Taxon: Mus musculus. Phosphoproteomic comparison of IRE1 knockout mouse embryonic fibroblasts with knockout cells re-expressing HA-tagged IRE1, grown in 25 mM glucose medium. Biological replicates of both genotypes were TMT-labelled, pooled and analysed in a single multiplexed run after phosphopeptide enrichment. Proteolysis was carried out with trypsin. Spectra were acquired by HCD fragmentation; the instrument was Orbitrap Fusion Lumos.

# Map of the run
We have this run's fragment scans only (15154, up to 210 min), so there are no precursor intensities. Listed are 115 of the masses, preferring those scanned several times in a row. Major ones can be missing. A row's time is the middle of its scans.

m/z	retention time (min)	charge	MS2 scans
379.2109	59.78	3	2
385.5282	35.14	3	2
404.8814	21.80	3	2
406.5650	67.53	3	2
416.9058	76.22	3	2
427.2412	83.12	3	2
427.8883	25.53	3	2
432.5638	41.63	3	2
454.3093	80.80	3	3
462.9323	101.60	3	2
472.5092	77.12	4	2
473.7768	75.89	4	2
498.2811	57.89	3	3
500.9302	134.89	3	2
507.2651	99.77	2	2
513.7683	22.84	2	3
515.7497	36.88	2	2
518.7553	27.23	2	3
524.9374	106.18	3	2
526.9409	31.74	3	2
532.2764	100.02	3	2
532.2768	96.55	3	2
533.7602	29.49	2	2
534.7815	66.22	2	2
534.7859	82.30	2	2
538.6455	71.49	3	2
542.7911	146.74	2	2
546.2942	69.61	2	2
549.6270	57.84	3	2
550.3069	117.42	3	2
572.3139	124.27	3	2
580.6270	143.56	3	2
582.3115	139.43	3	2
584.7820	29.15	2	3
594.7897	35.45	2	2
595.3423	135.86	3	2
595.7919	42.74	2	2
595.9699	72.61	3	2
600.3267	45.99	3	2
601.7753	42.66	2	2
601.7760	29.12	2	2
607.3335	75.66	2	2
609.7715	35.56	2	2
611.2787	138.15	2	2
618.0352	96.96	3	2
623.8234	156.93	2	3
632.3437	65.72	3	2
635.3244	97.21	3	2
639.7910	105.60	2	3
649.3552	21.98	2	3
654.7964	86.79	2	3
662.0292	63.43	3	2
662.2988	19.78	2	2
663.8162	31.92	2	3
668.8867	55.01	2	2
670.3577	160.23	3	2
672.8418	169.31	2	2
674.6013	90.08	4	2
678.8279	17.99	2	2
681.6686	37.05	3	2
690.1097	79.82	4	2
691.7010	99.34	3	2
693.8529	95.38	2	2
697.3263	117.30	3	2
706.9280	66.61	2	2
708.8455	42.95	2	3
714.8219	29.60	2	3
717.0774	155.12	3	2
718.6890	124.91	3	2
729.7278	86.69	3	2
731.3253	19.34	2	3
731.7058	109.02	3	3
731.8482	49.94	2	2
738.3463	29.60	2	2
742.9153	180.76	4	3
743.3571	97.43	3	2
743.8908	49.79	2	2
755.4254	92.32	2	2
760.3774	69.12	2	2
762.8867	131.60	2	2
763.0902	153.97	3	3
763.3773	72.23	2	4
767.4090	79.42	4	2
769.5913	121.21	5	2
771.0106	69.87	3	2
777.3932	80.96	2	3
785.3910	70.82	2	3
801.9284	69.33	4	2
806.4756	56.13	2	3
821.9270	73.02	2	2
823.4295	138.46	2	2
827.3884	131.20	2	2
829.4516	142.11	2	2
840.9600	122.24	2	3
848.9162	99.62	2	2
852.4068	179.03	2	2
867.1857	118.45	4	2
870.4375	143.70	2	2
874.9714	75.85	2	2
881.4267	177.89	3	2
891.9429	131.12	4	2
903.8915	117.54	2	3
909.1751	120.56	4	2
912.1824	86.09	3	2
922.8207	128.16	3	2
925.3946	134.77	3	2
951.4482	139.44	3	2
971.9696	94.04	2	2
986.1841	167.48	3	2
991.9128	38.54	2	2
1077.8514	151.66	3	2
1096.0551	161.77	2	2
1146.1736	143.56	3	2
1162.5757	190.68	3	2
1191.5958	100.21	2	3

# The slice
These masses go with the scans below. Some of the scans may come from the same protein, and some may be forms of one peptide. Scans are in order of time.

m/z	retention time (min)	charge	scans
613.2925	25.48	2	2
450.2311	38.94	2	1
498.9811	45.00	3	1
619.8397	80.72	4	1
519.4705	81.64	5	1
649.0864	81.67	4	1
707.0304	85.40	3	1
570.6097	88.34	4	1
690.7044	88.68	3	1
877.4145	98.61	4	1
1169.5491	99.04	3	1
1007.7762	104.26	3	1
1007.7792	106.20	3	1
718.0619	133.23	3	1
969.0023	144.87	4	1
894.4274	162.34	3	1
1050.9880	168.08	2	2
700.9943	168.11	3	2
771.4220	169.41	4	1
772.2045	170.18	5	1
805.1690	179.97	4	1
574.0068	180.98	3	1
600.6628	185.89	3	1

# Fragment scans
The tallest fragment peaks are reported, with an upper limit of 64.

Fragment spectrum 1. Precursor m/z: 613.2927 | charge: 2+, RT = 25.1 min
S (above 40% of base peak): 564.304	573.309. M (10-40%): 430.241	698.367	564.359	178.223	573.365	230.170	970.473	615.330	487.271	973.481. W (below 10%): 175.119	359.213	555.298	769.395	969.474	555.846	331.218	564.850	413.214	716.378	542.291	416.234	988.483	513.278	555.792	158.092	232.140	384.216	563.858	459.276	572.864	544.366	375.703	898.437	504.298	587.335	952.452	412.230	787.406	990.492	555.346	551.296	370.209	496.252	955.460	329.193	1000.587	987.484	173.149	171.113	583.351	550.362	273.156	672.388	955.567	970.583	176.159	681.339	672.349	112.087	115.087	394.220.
Sequence: (tmt)-EGAQT(ph)PTGR (confidence 99%)
Protein: Mediator of DNA damage checkpoint protein 1 (Mdc1, Q5PSV9)
Marked peaks: 175.119 is y1, 232.140 is y2, 430.241 is y4, 359.213 is b1, 416.234 is b2, 487.271 is b3, 615.330 is b4, 158.092 is y1-NH3, 412.230 is y4-H2O, 413.214 is y4-NH3, 513.278 is y5-H3PO4, 769.395 is y8-H3PO4, 698.367 is b5-H3PO4, 331.218 is a1, 459.276 is a3, 587.335 is a4, 564.304 is precursor-H3PO4(2+), 112.087 is R-NH3 immonium, 230.170 is cleaved tag

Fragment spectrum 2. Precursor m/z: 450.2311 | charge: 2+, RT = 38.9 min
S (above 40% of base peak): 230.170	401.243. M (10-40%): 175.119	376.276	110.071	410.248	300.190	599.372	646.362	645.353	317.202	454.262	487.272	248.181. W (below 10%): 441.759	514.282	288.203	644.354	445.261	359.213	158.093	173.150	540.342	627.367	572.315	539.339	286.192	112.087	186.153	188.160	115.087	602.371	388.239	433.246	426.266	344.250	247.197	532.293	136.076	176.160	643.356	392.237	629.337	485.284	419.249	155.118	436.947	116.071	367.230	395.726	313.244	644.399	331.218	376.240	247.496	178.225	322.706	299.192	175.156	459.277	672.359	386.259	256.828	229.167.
Sequence: no peptide assigned

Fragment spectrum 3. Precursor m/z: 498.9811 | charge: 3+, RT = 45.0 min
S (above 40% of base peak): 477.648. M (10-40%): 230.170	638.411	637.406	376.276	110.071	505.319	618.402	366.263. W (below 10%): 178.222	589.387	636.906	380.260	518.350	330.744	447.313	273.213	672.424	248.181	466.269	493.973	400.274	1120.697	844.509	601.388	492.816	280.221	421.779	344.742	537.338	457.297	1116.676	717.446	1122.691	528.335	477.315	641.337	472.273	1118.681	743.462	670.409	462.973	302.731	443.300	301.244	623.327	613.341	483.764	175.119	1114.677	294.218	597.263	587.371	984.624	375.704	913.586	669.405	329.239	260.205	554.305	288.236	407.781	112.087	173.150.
Sequence: (tmt)-K(tmt)TAM(ox)AAAK(tmt) (confidence 90%)
Protein: Large ribosomal subunit protein eL24 (Rpl24, Q8BP67)
Marked peaks: 376.276 is y1, 447.313 is y2, 518.350 is y3, 589.387 is y4, 294.218 is b1(2+), 344.742 is b2(2+), 380.260 is b3(2+), 672.424 is y5-CH4SO, 743.462 is y6-CH4SO, 844.509 is y7-CH4SO, 913.586 is b5-CH4SO, 984.624 is b6-CH4SO, 477.648 is precursor-CH4SO(3+), 230.170 is cleaved tag

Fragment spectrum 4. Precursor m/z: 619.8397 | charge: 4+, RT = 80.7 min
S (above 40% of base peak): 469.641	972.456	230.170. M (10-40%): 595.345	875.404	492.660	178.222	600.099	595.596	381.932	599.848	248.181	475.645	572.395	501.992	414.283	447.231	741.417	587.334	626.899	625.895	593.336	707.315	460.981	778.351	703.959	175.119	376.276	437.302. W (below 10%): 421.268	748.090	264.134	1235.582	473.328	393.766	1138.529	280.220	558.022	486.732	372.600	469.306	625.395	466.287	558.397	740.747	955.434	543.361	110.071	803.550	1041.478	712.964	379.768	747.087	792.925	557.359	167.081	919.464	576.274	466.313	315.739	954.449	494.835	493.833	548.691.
Sequence: (tmt)-K(tmt)AQK(tmt)PPS(ph)PPAMENGTR (confidence 99%)
Protein: tRNA (guanine(26)-N(2))-dimethyltransferase (Trmt1, Q3TX08)
Marked peaks: 175.119 is y1, 447.231 is y4, 576.274 is y5, 707.315 is y6, 778.351 is y7, 875.404 is y8, 972.456 is y9, 486.732 is y9(2+), 393.766 is b3(2+), 572.395 is b4(2+), 381.932 is b4(3+), 414.283 is b5(3+), 954.449 is y9-H2O, 955.434 is y9-NH3, 1041.478 is y10-H3PO4, 1138.529 is y11-H3PO4, 1235.582 is y12-H3PO4, 703.959 is b7-H3PO4(2+), 595.345 is precursor-H3PO4(4+), 557.359 is internal AQK(tmt), 230.170 is cleaved tag, 595.596 is precursor-H3PO4(4+) isotope

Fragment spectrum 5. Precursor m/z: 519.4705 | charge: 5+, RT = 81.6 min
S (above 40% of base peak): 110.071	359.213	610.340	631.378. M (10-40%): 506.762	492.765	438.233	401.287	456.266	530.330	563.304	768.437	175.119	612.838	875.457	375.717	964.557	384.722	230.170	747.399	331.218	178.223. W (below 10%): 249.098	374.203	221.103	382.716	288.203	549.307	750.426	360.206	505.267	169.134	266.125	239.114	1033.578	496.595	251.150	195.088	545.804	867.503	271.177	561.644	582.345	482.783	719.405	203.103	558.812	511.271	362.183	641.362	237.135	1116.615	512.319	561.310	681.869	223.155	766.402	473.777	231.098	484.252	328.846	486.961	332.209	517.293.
Sequence: (tmt)-EPPGHQHLVHTS(ph)PVHTELLR (confidence 98%)
Protein: Mediator of DNA damage checkpoint protein 1 (Mdc1, Q5PSV9)
Marked peaks: 175.119 is y1, 288.203 is y2, 401.287 is y3, 530.330 is y4, 631.378 is y5, 768.437 is y6, 384.722 is y6(2+), 867.503 is y7, 964.557 is y8, 482.783 is y8(2+), 359.213 is b1, 456.266 is b2, 610.340 is b4, 747.399 is b5, 374.203 is b5(2+), 875.457 is b6, 438.233 is b6(2+), 506.762 is b7(2+), 563.304 is b8(2+), 612.838 is b9(2+), 271.177 is y2-NH3, 512.319 is y4-H2O, 750.426 is y6-H2O, 375.717 is y6-H2O(2+), 473.777 is y8-H2O(2+), 1033.578 is y9-H3PO4, 517.293 is y9-H3PO4(2+), 766.402 is b12-H3PO4(2+), 331.218 is a1, 582.345 is a4, 719.405 is a5, 195.088 is internal GH, 203.103 is internal TE-CO, 221.103 is internal HT-H2O, 223.155 is internal HL-CO, 231.098 is internal TE, 237.135 is internal VH, 239.114 is internal HT, 251.150 is internal HL, 266.125 is internal HQ, 110.071 is H immonium, 230.170 is cleaved tag

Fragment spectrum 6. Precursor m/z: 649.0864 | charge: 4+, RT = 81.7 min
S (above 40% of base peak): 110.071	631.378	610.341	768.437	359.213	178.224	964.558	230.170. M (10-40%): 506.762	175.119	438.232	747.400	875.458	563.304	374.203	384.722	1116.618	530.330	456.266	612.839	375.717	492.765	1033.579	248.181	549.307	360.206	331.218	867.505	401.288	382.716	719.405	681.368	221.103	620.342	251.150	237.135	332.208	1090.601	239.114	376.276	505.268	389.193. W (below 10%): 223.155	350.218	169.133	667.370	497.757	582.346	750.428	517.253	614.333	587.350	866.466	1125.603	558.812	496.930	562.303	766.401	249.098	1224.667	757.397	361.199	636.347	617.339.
The same neutral mass as scan 5, at another charge and at about the same time. The peaks in common include scan 5's y1, y3, y4, y5, y6, y6(2+), y7 and y8.
Sequence: (tmt)-EPPGHQHLVHTS(ph)PVHTELLR (confidence 95%)
Protein: Mediator of DNA damage checkpoint protein 1 (Mdc1, Q5PSV9)
Marked peaks: 175.119 is y1, 401.288 is y3, 530.330 is y4, 631.378 is y5, 768.437 is y6, 384.722 is y6(2+), 867.505 is y7, 964.558 is y8, 359.213 is b1, 456.266 is b2, 610.341 is b4, 747.400 is b5, 374.203 is b5(2+), 875.458 is b6, 438.232 is b6(2+), 506.762 is b7(2+), 1125.603 is b8, 563.304 is b8(2+), 1224.667 is b9, 612.839 is b9(2+), 681.368 is b10(2+), 750.428 is y6-H2O, 375.717 is y6-H2O(2+), 1033.579 is y9-H3PO4, 636.347 is y11-H3PO4(2+), 497.757 is b7-H2O(2+), 766.401 is b12-H3PO4(2+), 331.218 is a1, 582.346 is a4, 719.405 is a5, 221.103 is internal HT-H2O, 223.155 is internal HL-CO, 237.135 is internal VH, 239.114 is internal HT, 251.150 is internal HL, 350.218 is internal HLV, 389.193 is internal PPGH, 517.253 is internal PPGHQ, 110.071 is H immonium, 230.170 is cleaved tag

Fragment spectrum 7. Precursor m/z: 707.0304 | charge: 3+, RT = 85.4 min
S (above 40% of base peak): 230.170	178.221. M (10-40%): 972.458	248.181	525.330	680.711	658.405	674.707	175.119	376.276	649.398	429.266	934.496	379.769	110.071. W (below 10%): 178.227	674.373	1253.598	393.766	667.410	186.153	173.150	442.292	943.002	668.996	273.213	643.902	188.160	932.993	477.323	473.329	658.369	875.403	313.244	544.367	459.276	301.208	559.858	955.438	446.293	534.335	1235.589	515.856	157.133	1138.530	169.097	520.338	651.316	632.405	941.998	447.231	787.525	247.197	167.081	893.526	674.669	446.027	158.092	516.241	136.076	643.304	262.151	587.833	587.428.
Against scan 4, this peptide measures about 357.26 Da lighter. Recurring here: that scan's y1, y4, y8 and y9. Shifted by that mass, divided by the ion's charge: that scan's b4(2+) to 393.766 (b3(2+) here).
Sequence: (tmt)-AQK(tmt)PPS(ph)PPAMENGTR (confidence 99%)
Protein: tRNA (guanine(26)-N(2))-dimethyltransferase (Trmt1, Q3TX08)
Marked peaks: 175.119 is y1, 447.231 is y4, 875.403 is y8, 972.458 is y9, 301.208 is b1, 429.266 is b2, 393.766 is b3(2+), 442.292 is b4(2+), 158.092 is y1-NH3, 955.438 is y9-NH3, 1138.530 is y11-H3PO4, 1235.589 is y12-H3PO4, 525.330 is b6-H3PO4(2+), 273.213 is a1, 674.373 is precursor-H3PO4(3+), 230.170 is cleaved tag, 674.707 is precursor-H3PO4(3+) isotope

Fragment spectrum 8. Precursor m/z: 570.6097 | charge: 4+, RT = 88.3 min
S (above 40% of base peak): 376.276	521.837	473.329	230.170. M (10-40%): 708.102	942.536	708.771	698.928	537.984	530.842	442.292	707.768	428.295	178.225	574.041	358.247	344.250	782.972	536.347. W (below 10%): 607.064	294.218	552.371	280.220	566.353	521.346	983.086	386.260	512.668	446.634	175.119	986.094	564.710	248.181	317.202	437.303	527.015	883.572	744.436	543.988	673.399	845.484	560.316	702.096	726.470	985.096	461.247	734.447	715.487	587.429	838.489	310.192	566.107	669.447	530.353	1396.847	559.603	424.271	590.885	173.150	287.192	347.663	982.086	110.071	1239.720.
Sequence: (tmt)-K(tmt)QPAPK(tmt)PTALVTQGR (confidence 99%)
Protein: Mediator of DNA damage checkpoint protein 1 (Mdc1, Q5PSV9)
Marked peaks: 175.119 is y1, 461.247 is y4, 560.316 is y5, 673.399 is y6, 744.436 is y7, 845.484 is y8, 942.536 is y9, 1396.847 is y11, 698.928 is y11(2+), 734.447 is y12(2+), 782.972 is y13(2+), 587.429 is b1, 294.218 is b1(2+), 715.487 is b2, 358.247 is b2(2+), 883.572 is b4, 442.292 is b4(2+), 669.447 is b6(2+), 446.634 is b6(3+), 512.668 is b8(3+), 536.347 is b9(3+), 574.041 is b10(3+), 607.064 is b11(3+), 838.489 is y14-NH3(2+), 566.107 is precursor-H2O(4+), 566.353 is precursor-NH3(4+), 552.371 is internal PK(tmt)P, 230.170 is cleaved tag

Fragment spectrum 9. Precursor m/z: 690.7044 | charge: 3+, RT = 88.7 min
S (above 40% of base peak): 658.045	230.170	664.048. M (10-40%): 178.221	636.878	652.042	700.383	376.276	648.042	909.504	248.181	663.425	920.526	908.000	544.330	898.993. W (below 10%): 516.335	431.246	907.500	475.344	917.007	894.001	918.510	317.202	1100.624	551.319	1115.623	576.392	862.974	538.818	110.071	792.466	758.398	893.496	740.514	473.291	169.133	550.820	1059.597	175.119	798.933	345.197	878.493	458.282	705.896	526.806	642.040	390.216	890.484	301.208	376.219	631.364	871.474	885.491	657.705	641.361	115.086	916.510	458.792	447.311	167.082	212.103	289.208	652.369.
Sequence: (tmt)-SNLSS(ph)PVRQESTVK(tmt) (confidence 98%)
Protein: Centromere protein R (Itgb3bp, Q9CQ82)
Marked peaks: 376.276 is y1, 475.344 is y2, 576.392 is y3, 663.425 is y4, 792.466 is y5, 920.526 is y6, 538.818 is y7(2+), 636.878 is y9(2+), 317.202 is b1, 431.246 is b2, 544.330 is b3, 631.364 is b4, 1059.597 is y7-NH3, 700.383 is b5-H3PO4, 526.806 is b8-H3PO4(2+), 798.933 is b13-H3PO4(2+), 289.208 is a1, 516.335 is a3, 658.045 is precursor-H3PO4(3+), 230.170 is cleaved tag

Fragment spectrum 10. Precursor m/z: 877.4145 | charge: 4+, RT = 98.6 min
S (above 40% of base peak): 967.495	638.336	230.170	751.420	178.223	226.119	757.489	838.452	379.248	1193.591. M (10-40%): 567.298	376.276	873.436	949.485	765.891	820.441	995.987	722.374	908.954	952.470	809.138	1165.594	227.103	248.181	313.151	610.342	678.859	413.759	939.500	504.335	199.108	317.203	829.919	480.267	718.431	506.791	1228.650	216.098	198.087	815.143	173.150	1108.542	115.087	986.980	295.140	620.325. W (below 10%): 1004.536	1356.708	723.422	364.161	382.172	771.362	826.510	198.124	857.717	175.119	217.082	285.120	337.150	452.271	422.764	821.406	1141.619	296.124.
Sequence: (tmt)-SYSALSEPEPQSSASQSSGASEADS(ph)PRQK(tmt) (confidence 99%)
Protein: Mediator of DNA damage checkpoint protein 1 (Mdc1, Q5PSV9)
Marked peaks: 376.276 is y1, 504.335 is y2, 757.489 is y4, 379.248 is y4(2+), 771.362 is y12(2+), 317.203 is b1, 480.267 is b2, 567.298 is b3, 638.336 is b4, 751.420 is b5, 838.452 is b6, 967.495 is b7, 1193.591 is b9, 826.510 is y5-H3PO4, 413.759 is y5-H3PO4(2+), 506.791 is y7-H3PO4(2+), 1141.619 is y8-H3PO4, 1228.650 is y9-H3PO4, 1356.708 is y11-H3PO4, 678.859 is y11-H3PO4(2+), 722.374 is y12-H3PO4(2+), 765.891 is y13-H3PO4(2+), 829.919 is y14-H3PO4(2+), 873.436 is y15-H3PO4(2+), 908.954 is y16-H3PO4(2+), 952.470 is y17-H3PO4(2+), 995.987 is y18-H3PO4(2+), 1108.542 is y20-H3PO4(2+), 620.325 is b4-H2O, 820.441 is b6-H2O, 949.485 is b7-H2O, 452.271 is a2, 610.342 is a4, 723.422 is a5, 939.500 is a7, 1165.594 is a9, 198.087 is internal QS-H2O, 198.124 is internal PQ-CO, 199.108 is internal EP-CO, 216.098 is internal QS, 217.082 is internal SE, 226.119 is internal PQ, 227.103 is internal EP, 295.140 is internal PQS-H2O, 313.151 is internal PQS, 230.170 is cleaved tag

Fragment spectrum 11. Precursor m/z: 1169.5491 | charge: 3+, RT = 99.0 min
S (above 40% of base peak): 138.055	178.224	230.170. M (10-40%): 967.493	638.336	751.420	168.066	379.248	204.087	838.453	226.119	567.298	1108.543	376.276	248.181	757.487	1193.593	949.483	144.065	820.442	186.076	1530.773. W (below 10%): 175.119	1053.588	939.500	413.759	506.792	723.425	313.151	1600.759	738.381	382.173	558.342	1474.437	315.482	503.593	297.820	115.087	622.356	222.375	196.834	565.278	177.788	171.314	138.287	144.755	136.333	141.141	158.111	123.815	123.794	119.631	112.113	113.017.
Same neutral mass as scan 10, in a different charge state and at about the same time. Shared peaks include that scan's b4, b5, b6, b7, b9, y1, y4 and y4(2+).
Sequence: (tmt)-SYSALSEPEPQSSASQSSGASEADS(ph)PRQK(tmt) (confidence 90%)
Protein: Mediator of DNA damage checkpoint protein 1 (Mdc1, Q5PSV9)
Marked peaks: 376.276 is y1, 757.487 is y4, 379.248 is y4(2+), 567.298 is b3, 638.336 is b4, 751.420 is b5, 838.453 is b6, 967.493 is b7, 1193.593 is b9, 413.759 is y5-H3PO4(2+), 506.792 is y7-H3PO4(2+), 1530.773 is y13-H3PO4, 1108.543 is y20-H3PO4(2+), 820.442 is b6-H2O, 949.483 is b7-H2O, 723.425 is a5, 939.500 is a7, 313.151 is internal PQS, 230.170 is cleaved tag

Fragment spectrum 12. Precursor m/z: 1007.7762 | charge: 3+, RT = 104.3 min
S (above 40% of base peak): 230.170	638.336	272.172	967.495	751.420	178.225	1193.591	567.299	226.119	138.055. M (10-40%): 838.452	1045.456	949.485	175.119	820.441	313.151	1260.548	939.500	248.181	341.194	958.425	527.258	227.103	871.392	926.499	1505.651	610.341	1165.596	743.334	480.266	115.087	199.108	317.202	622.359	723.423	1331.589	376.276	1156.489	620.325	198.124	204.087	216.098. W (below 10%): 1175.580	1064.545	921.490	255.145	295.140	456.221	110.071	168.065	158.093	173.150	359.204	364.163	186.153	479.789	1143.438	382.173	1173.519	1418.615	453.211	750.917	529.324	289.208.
Compared with scan 11, the neutral mass is about 485.32 Da lighter. Shared peaks include scan 11's b3, b4, b5, b6, b7 and b9. Shifted by that mass: that scan's y4 to 272.172 (y2 here).
Sequence: (tmt)-SYSALSEPEPQSSASQSSGASEADS(ph)PR (confidence 99%)
Protein: Mediator of DNA damage checkpoint protein 1 (Mdc1, Q5PSV9)
Marked peaks: 175.119 is y1, 272.172 is y2, 1143.438 is y11, 317.202 is b1, 480.266 is b2, 567.299 is b3, 638.336 is b4, 751.420 is b5, 838.452 is b6, 967.495 is b7, 1064.545 is b8, 1193.591 is b9, 158.093 is y1-NH3, 255.145 is y2-NH3, 341.194 is y3-H3PO4, 456.221 is y4-H3PO4, 527.258 is y5-H3PO4, 743.334 is y7-H3PO4, 871.392 is y9-H3PO4, 958.425 is y10-H3PO4, 1045.456 is y11-H3PO4, 1173.519 is y12-H3PO4, 1260.548 is y13-H3PO4, 1331.589 is y14-H3PO4, 1418.615 is y15-H3PO4, 1505.651 is y16-H3PO4, 620.325 is b4-H2O, 820.441 is b6-H2O, 949.485 is b7-H2O, 1175.580 is b9-H2O, 289.208 is a1, 610.341 is a4, 723.423 is a5, 939.500 is a7, 1165.596 is a9, 198.124 is internal PQ-CO, 199.108 is internal EP-CO, 216.098 is internal QS, 226.119 is internal PQ, 227.103 is internal EP, 295.140 is internal PQS-H2O, 313.151 is internal PQS, 230.170 is cleaved tag

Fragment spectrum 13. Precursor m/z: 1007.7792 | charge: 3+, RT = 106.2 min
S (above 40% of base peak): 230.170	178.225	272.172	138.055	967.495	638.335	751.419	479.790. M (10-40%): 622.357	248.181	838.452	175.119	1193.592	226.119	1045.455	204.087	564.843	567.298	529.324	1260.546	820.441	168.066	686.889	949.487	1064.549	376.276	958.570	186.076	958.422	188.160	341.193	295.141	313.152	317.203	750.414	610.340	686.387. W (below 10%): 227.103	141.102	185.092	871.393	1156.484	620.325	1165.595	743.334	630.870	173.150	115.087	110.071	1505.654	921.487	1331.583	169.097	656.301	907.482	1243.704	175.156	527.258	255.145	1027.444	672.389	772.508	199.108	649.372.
Same precursor as scan 12, but 2 min later. Recurring here: scan 12's b4, b5, b6, b7, b8, b9, y1 and y2.
Sequence: (tmt)-SYSALSEPEPQSSASQSSGASEADS(ph)PR (confidence 99%)
Protein: Mediator of DNA damage checkpoint protein 1 (Mdc1, Q5PSV9)
Marked peaks: 175.119 is y1, 272.172 is y2, 317.203 is b1, 567.298 is b3, 638.335 is b4, 751.419 is b5, 838.452 is b6, 967.495 is b7, 1064.549 is b8, 1193.592 is b9, 255.145 is y2-NH3, 341.193 is y3-H3PO4, 527.258 is y5-H3PO4, 656.301 is y6-H3PO4, 743.334 is y7-H3PO4, 871.393 is y9-H3PO4, 958.422 is y10-H3PO4, 1045.455 is y11-H3PO4, 1260.546 is y13-H3PO4, 1331.583 is y14-H3PO4, 1505.654 is y16-H3PO4, 620.325 is b4-H2O, 820.441 is b6-H2O, 949.487 is b7-H2O, 610.340 is a4, 1165.595 is a9, 199.108 is internal EP-CO, 226.119 is internal PQ, 227.103 is internal EP, 295.141 is internal PQS-H2O, 313.152 is internal PQS, 230.170 is cleaved tag

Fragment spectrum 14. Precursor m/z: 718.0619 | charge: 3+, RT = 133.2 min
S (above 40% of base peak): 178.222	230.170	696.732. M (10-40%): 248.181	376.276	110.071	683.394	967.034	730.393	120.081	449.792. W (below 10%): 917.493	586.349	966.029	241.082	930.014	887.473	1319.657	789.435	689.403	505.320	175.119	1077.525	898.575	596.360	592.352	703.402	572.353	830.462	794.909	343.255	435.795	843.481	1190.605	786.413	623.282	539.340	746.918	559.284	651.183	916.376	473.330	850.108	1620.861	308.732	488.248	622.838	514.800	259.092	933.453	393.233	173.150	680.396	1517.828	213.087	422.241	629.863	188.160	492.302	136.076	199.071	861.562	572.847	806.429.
Sequence: (tmt)-M(ox)K(tmt)VELC(cam)SFSGYK(tmt) (confidence 99%)
Protein: Large ribosomal subunit protein eL24 (Rpl24, Q8BP67)
Marked peaks: 376.276 is y1, 539.340 is y2, 596.360 is y3, 683.394 is y4, 830.462 is y5, 917.493 is y6, 1077.525 is y7, 1190.605 is y8, 1319.657 is y9, 898.575 is b4-CH4SO, 696.732 is precursor-CH4SO(3+), 120.081 is F immonium, 136.076 is Y immonium, 230.170 is cleaved tag

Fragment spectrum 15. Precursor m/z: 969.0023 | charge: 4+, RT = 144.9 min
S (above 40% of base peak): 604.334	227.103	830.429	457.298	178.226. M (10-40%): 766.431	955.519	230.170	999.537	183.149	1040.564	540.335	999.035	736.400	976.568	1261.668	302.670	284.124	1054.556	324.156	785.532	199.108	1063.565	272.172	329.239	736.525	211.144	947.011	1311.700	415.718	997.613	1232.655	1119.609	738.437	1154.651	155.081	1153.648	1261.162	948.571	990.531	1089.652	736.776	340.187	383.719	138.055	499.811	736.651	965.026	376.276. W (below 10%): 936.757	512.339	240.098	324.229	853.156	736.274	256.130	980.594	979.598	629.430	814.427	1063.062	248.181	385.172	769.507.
Sequence: (tmt)-VQM(ox)PEPLLTGPEIQSPTSTEQSVT(ph)PDRK(tmt)PR (confidence 25%) / (tmt)-VQM(ox)PEPLLTGPEIQSPTS(ph)TEQSVTPDRK(tmt)PR (confidence 20%) / (tmt)-VQM(ox)PEPLLTGPEIQSPTSTEQS(ph)VTPDRK(tmt)PR (confidence 20%) / (tmt)-VQM(ox)PEPLLTGPEIQSPT(ph)STEQSVTPDRK(tmt)PR (confidence 15%)
The fragments leave the site open.
Protein: Mediator of DNA damage checkpoint protein 1 (Mdc1, Q5PSV9), if the peptide is right
Marked peaks (top candidate): 272.172 is y2, 629.430 is y3, 785.532 is y4, 997.613 is y6, 329.239 is b1, 457.298 is b2, 604.334 is b3, 830.429 is b5, 1040.564 is b7, 1153.648 is b8, 979.598 is y6-H2O, 980.594 is y6-NH3, 955.519 is y15-H3PO4(2+), 999.035 is y16-H3PO4(2+), 1063.062 is y17-H3PO4(2+), 1119.609 is y18-H3PO4(2+), 1232.655 is y20-H3PO4(2+), 1261.162 is y21-H3PO4(2+), 540.335 is b3-CH4SO, 766.431 is b5-CH4SO, 976.568 is b7-CH4SO, 1089.652 is b8-CH4SO, 256.130 is internal TGP, 284.124 is internal GPE, 324.156 is internal PEP, 324.229 is internal PLL, 340.187 is internal EPL, 385.172 is internal TGPE, 230.170 is cleaved tag, 999.537 is y16-H3PO4(2+) isotope, 1063.565 is y17-H3PO4(2+) isotope, 1154.651 is b8 isotope, 1261.668 is y21-H3PO4(2+) isotope

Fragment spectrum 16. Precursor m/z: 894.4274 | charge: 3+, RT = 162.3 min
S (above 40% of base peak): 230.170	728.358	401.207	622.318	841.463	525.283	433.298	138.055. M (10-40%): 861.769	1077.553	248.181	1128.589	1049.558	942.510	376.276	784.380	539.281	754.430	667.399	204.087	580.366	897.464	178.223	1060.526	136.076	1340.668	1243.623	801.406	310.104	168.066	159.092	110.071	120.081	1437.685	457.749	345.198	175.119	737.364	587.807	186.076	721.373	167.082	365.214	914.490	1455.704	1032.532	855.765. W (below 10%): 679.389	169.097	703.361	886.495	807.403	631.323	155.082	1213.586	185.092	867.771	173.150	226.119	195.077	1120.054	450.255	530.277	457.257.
Sequence: (tmt)-DANRDLYPS(ph)PDWTSSSFGK(tmt) (confidence 99%)
Protein: U2 small nuclear ribonucleoprotein auxiliary factor 35 kDa subunit-related protein 2 (Zrsr2, Q62377)
Marked peaks: 376.276 is y1, 433.298 is y2, 580.366 is y3, 667.399 is y4, 754.430 is y5, 841.463 is y6, 942.510 is y7, 1128.589 is y8, 1243.623 is y9, 622.318 is y9(2+), 1340.668 is y10, 345.198 is b1, 530.277 is b3, 801.406 is b5, 401.207 is b5(2+), 914.490 is b6, 457.749 is b6(2+), 1077.553 is b7, 539.281 is b7(2+), 587.807 is b8(2+), 1120.054 is y18-H3PO4(2+), 784.380 is b5-NH3, 897.464 is b6-NH3, 1060.526 is b7-NH3, 1455.704 is b11-H3PO4, 728.358 is b11-H3PO4(2+), 886.495 is a6, 1049.558 is a7, 861.769 is precursor-H3PO4(3+), 120.081 is F immonium, 136.076 is Y immonium, 159.092 is W immonium, 230.170 is cleaved tag

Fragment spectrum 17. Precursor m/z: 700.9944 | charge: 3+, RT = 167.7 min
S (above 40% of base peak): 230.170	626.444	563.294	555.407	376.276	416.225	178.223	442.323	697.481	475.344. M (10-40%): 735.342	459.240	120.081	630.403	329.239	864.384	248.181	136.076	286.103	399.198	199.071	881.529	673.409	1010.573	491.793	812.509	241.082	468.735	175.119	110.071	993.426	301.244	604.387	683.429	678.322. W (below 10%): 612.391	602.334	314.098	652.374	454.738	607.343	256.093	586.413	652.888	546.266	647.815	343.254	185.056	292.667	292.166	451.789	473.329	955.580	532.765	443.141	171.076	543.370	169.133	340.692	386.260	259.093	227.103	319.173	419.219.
Sequence: (tmt)-VLLAADS(ph)EEEGDFPSGR (confidence 99%)
Protein: Mediator of DNA damage checkpoint protein 1 (Mdc1, Q5PSV9)
Marked peaks: 175.119 is y1, 319.173 is y3, 416.225 is y4, 563.294 is y5, 678.322 is y6, 735.342 is y7, 864.384 is y8, 993.426 is y9, 329.239 is b1, 442.323 is b2, 555.407 is b3, 626.444 is b4, 697.481 is b5, 812.509 is b6, 399.198 is y4-NH3, 546.266 is y5-NH3, 881.529 is b7-H3PO4, 1010.573 is b8-H3PO4, 301.244 is a1, 241.082 is internal EE-H2O, 259.093 is internal EE, 120.081 is F immonium, 230.170 is cleaved tag

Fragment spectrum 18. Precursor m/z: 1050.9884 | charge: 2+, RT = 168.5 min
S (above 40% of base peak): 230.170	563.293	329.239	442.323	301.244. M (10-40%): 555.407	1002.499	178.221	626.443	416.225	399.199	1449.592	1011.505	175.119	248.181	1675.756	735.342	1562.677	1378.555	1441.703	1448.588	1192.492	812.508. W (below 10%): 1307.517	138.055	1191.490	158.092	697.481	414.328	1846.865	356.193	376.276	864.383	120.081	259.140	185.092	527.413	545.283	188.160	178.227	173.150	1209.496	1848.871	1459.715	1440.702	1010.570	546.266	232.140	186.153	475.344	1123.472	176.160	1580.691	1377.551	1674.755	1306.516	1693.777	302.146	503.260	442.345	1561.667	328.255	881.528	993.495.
The same neutral mass as scan 17, in a different charge state. Recurring here: scan 17's b4, b5, b6, y1, y4, y5, y7 and y8.
Sequence: (tmt)-VLLAADS(ph)EEEGDFPSGR (confidence 99%)
Protein: Mediator of DNA damage checkpoint protein 1 (Mdc1, Q5PSV9)
Marked peaks: 175.119 is y1, 232.140 is y2, 416.225 is y4, 563.293 is y5, 735.342 is y7, 864.383 is y8, 329.239 is b1, 442.323 is b2, 555.407 is b3, 626.443 is b4, 697.481 is b5, 812.508 is b6, 158.092 is y1-NH3, 302.146 is y3-NH3, 399.199 is y4-NH3, 545.283 is y5-H2O, 546.266 is y5-NH3, 1191.490 is y11-H3PO4, 1306.516 is y12-H3PO4, 1377.551 is y13-H3PO4, 1448.588 is y14-H3PO4, 1561.667 is y15-H3PO4, 1674.755 is y16-H3PO4, 881.528 is b7-H3PO4, 1010.570 is b8-H3PO4, 1440.702 is b12-H3PO4, 301.244 is a1, 414.328 is a2, 527.413 is a3, 185.092 is internal PS, 120.081 is F immonium, 230.170 is cleaved tag, 1192.492 is y11-H3PO4 isotope

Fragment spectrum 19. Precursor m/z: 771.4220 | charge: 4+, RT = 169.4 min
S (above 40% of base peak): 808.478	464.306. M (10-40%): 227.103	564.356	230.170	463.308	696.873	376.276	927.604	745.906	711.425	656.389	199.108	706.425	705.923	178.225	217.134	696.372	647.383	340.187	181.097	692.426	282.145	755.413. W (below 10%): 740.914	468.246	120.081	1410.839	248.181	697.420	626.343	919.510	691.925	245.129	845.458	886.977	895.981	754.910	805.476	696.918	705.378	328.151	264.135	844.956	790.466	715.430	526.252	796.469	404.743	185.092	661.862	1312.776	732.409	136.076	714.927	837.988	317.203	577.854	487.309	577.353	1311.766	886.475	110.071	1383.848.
Sequence: (tmt)-SAVK(tmt)T(ph)PEASVPTTPELQPFTSK(tmt) (confidence 99%)
Protein: Mediator of DNA damage checkpoint protein 1 (Mdc1, Q5PSV9)
Marked peaks: 376.276 is y1, 463.308 is y2, 564.356 is y3, 711.425 is y4, 808.478 is y5, 404.743 is y5(2+), 317.203 is b1, 487.309 is b3, 626.343 is b7(2+), 661.862 is b8(2+), 705.378 is b9(2+), 754.910 is b10(2+), 790.466 is y5-H2O, 919.510 is y6-NH3, 927.604 is b5-H3PO4, 464.306 is b5-H3PO4(2+), 577.353 is b7-H3PO4(2+), 1311.766 is b9-H3PO4, 656.389 is b9-H3PO4(2+), 696.372 is b9-H2O(2+), 1410.839 is b10-H3PO4, 705.923 is b10-H3PO4(2+), 745.906 is b10-H2O(2+), 844.956 is b12-H2O(2+), 895.981 is b13-NH3(2+), 181.097 is internal PT-H2O, 199.108 is internal PT, 217.134 is internal PF-CO, 227.103 is internal PE, 245.129 is internal PF, 328.151 is internal TPE, 340.187 is internal PEL, 468.246 is internal PELQ, 526.252 is internal PTTPE, 120.081 is F immonium, 230.170 is cleaved tag, 577.854 is b7-H3PO4(2+) isotope, 696.873 is b9-H2O(2+) isotope, 706.425 is b10-H3PO4(2+) isotope, 755.413 is b10(2+) isotope, 845.458 is b12-H2O(2+) isotope, 1312.776 is b9-H3PO4 isotope

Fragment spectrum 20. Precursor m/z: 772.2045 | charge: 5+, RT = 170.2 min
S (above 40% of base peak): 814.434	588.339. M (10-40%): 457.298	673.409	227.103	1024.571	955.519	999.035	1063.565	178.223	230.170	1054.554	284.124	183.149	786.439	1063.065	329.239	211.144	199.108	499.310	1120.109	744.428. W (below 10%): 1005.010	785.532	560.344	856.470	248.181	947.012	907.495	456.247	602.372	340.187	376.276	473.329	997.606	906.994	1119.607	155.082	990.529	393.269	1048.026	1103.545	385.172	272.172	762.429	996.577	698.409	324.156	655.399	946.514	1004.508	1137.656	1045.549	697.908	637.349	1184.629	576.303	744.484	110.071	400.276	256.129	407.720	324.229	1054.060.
Sequence: (tmt)-VQMPEPLLTGPEIQSPTSTEQSVT(ph)PDRK(tmt)PR (confidence 60%) / (tmt)-VQMPEPLLTGPEIQSPTSTEQS(ph)VTPDRK(tmt)PR (confidence 35%)
The fragments leave the site open.
Protein: Mediator of DNA damage checkpoint protein 1 (Mdc1, Q5PSV9)
Marked peaks (top candidate): 272.172 is y2, 785.532 is y4, 393.269 is y4(2+), 997.606 is y6, 499.310 is y6(2+), 1004.508 is y15(2+), 1048.026 is y16(2+), 329.239 is b1, 457.298 is b2, 588.339 is b3, 814.434 is b5, 1024.571 is b7, 1137.656 is b8, 697.908 is y10-H3PO4(2+), 762.429 is y11-H3PO4(2+), 856.470 is y13-H3PO4(2+), 906.994 is y14-H3PO4(2+), 955.519 is y15-H3PO4(2+), 999.035 is y16-H3PO4(2+), 1063.065 is y17-H3PO4(2+), 1103.545 is y17-NH3(2+), 1119.607 is y18-H3PO4(2+), 560.344 is a3, 786.439 is a5, 996.577 is a7, 155.082 is internal GP, 183.149 is internal PL-CO, 199.108 is internal PT, 211.144 is internal PL, 227.103 is internal PE, 256.129 is internal TGP, 284.124 is internal GPE, 324.156 is internal PEP, 324.229 is internal PLL, 340.187 is internal EPL, 385.172 is internal TGPE, 230.170 is cleaved tag, 698.409 is y10-H3PO4(2+) isotope, 907.495 is y14-H3PO4(2+) isotope, 1005.010 is y15(2+) isotope, 1063.565 is y17-H3PO4(2+) isotope, 1120.109 is y18-H3PO4(2+) isotope

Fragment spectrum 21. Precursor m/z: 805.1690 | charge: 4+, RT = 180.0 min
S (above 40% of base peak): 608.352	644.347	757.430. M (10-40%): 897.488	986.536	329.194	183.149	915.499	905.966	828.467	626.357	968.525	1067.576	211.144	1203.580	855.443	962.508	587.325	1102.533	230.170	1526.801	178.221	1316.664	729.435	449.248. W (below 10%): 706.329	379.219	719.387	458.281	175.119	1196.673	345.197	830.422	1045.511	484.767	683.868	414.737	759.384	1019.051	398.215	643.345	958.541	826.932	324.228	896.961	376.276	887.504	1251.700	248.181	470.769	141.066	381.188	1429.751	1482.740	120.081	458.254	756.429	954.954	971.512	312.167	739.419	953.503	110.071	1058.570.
Sequence: (tmt)-DLEGLASAPIITGSQADGGK(tmt)GDPLS(ph)PGR (confidence 99%)
Protein: Mediator of DNA damage checkpoint protein 1 (Mdc1, Q5PSV9)
Marked peaks: 175.119 is y1, 329.194 is y3, 706.329 is y6, 954.954 is y17(2+), 345.197 is b1, 458.281 is b2, 587.325 is b3, 644.347 is b4, 757.430 is b5, 828.467 is b6, 915.499 is b7, 986.536 is b8, 1196.673 is b10, 312.167 is y3-NH3, 398.215 is y4-H3PO4, 608.352 is y6-H3PO4, 1251.700 is y11-H3PO4, 626.357 is y11-H3PO4(2+), 683.868 is y12-H3PO4(2+), 719.387 is y13-H3PO4(2+), 826.932 is y15-H3PO4(2+), 855.443 is y16-H3PO4(2+), 905.966 is y17-H3PO4(2+), 962.508 is y18-H3PO4(2+), 1019.051 is y19-H3PO4(2+), 1067.576 is y20-H3PO4(2+), 739.419 is b5-H2O, 897.488 is b7-H2O, 968.525 is b8-H2O, 729.435 is a5, 887.504 is a7, 958.541 is a8, 183.149 is internal PI-CO, 211.144 is internal PI, 324.228 is internal PII, 230.170 is cleaved tag

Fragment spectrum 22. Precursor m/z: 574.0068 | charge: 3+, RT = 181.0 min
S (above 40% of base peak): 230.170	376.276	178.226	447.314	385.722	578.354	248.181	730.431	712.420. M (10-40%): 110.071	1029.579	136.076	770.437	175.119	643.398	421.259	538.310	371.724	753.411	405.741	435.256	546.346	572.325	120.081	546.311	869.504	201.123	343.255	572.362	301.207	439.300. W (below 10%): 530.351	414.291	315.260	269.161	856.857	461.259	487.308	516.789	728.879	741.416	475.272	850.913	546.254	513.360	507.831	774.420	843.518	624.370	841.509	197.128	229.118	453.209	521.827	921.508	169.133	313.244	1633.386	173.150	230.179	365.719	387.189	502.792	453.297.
Sequence: (tmt)-AITGASLADIMAK(tmt) (confidence 99%)
Protein: Large ribosomal subunit protein eL24 (Rpl24, Q8BP67)
Marked peaks: 376.276 is y1, 447.314 is y2, 578.354 is y3, 301.207 is b1, 414.291 is b2, 572.362 is b4, 643.398 is b5, 730.431 is b6, 843.518 is b7, 1029.579 is b9, 712.420 is b6-H2O, 387.189 is internal SLAD, 230.170 is cleaved tag

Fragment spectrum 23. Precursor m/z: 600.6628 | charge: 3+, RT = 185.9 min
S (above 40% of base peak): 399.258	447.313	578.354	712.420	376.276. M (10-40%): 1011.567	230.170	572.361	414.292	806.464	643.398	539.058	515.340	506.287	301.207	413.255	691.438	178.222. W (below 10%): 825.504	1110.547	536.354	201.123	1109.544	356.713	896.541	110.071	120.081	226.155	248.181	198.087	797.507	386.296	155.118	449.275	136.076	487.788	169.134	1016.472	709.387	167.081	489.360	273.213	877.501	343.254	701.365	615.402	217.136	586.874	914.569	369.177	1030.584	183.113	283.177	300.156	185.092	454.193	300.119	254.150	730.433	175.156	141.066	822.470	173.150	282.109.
Relative to scan 22, this peptide measures about 79.97 Da heavier. Recurring here: scan 22's b1, b2, b4, b5, y1, y2 and y3. Moved by the same mass: scan 22's b9 to 1109.544.
Sequence: (tmt)-AITGAS(ph)LADIMAK(tmt) (confidence 99%)
Protein: Large ribosomal subunit protein eL24 (Rpl24, Q8BP67)
Marked peaks: 376.276 is y1, 447.313 is y2, 578.354 is y3, 691.438 is y4, 806.464 is y5, 877.501 is y6, 301.207 is b1, 414.292 is b2, 515.340 is b3, 572.361 is b4, 643.398 is b5, 1109.544 is b9, 712.420 is b6-H3PO4, 825.504 is b7-H3PO4, 896.541 is b8-H3PO4, 1011.567 is b9-H3PO4, 273.213 is a1, 386.296 is a2, 615.402 is a5, 300.156 is internal LAD, 230.170 is cleaved tag, 1110.547 is b9 isotope

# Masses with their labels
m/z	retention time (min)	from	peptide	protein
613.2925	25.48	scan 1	(tmt)-EGAQT(ph)PTGR	Mdc1
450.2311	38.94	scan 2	not assigned	-
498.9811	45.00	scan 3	(tmt)-K(tmt)TAM(ox)AAAK(tmt)	Rpl24
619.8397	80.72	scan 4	(tmt)-K(tmt)AQK(tmt)PPS(ph)PPAMENGTR	Trmt1
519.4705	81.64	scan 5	(tmt)-EPPGHQHLVHTS(ph)PVHTELLR	Mdc1
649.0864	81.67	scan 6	(tmt)-EPPGHQHLVHTS(ph)PVHTELLR	Mdc1
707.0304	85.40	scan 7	(tmt)-AQK(tmt)PPS(ph)PPAMENGTR	Trmt1
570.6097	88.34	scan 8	(tmt)-K(tmt)QPAPK(tmt)PTALVTQGR	Mdc1
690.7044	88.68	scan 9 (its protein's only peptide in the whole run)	(tmt)-SNLSS(ph)PVRQESTVK(tmt)	Itgb3bp (rests on one peptide)
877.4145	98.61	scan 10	(tmt)-SYSALSEPEPQSSASQSSGASEADS(ph)PRQK(tmt)	Mdc1
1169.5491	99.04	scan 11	(tmt)-SYSALSEPEPQSSASQSSGASEADS(ph)PRQK(tmt)	Mdc1
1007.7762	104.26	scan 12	(tmt)-SYSALSEPEPQSSASQSSGASEADS(ph)PR	Mdc1
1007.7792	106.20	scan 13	(tmt)-SYSALSEPEPQSSASQSSGASEADS(ph)PR	Mdc1
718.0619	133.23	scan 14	(tmt)-M(ox)K(tmt)VELC(cam)SFSGYK(tmt)	Rpl24
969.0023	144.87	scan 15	(tmt)-VQM(ox)PEPLLTGPEIQSPTSTEQSVT(ph)PDRK(tmt)PR (only a guess)	Mdc1, if the peptide is right
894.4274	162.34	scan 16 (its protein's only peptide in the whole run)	(tmt)-DANRDLYPS(ph)PDWTSSSFGK(tmt)	Zrsr2 (rests on one peptide)
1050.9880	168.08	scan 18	(tmt)-VLLAADS(ph)EEEGDFPSGR	Mdc1
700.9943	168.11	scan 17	(tmt)-VLLAADS(ph)EEEGDFPSGR	Mdc1
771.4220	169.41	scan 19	(tmt)-SAVK(tmt)T(ph)PEASVPTTPELQPFTSK(tmt)	Mdc1
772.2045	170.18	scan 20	(tmt)-VQMPEPLLTGPEIQSPTSTEQSVT(ph)PDRK(tmt)PR (site uncertain)	Mdc1
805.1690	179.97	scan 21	(tmt)-DLEGLASAPIITGSQADGGK(tmt)GDPLS(ph)PGR	Mdc1
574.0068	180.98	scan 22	(tmt)-AITGASLADIMAK(tmt)	Rpl24
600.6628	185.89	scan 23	(tmt)-AITGAS(ph)LADIMAK(tmt)	Rpl24

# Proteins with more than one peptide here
- Scans 1, 5, 6, 8, 10, 11, 12, 13, 17, 18, 19, 20 and 21: 9 peptides of Mediator of DNA damage checkpoint protein 1 (Mdc1, Q5PSV9). These scans cover residues 162-178, 619-627, 739-758, 905-932, 1090-1119, 1286-1322 and 1419-1447 of its 1707 residues. Scan 15 may belong here too.
- Scans 3, 14, 22 and 23: 3 peptides of Large ribosomal subunit protein eL24 (Rpl24, Q8BP67). These scans cover residues 1-12, 81-93 and 124-131 of its 157 residues.
- Scans 4 and 7: 2 peptides of tRNA (guanine(26)-N(2))-dimethyltransferase (Trmt1, Q3TX08). These scans cover residues 29-44 of its 663 residues.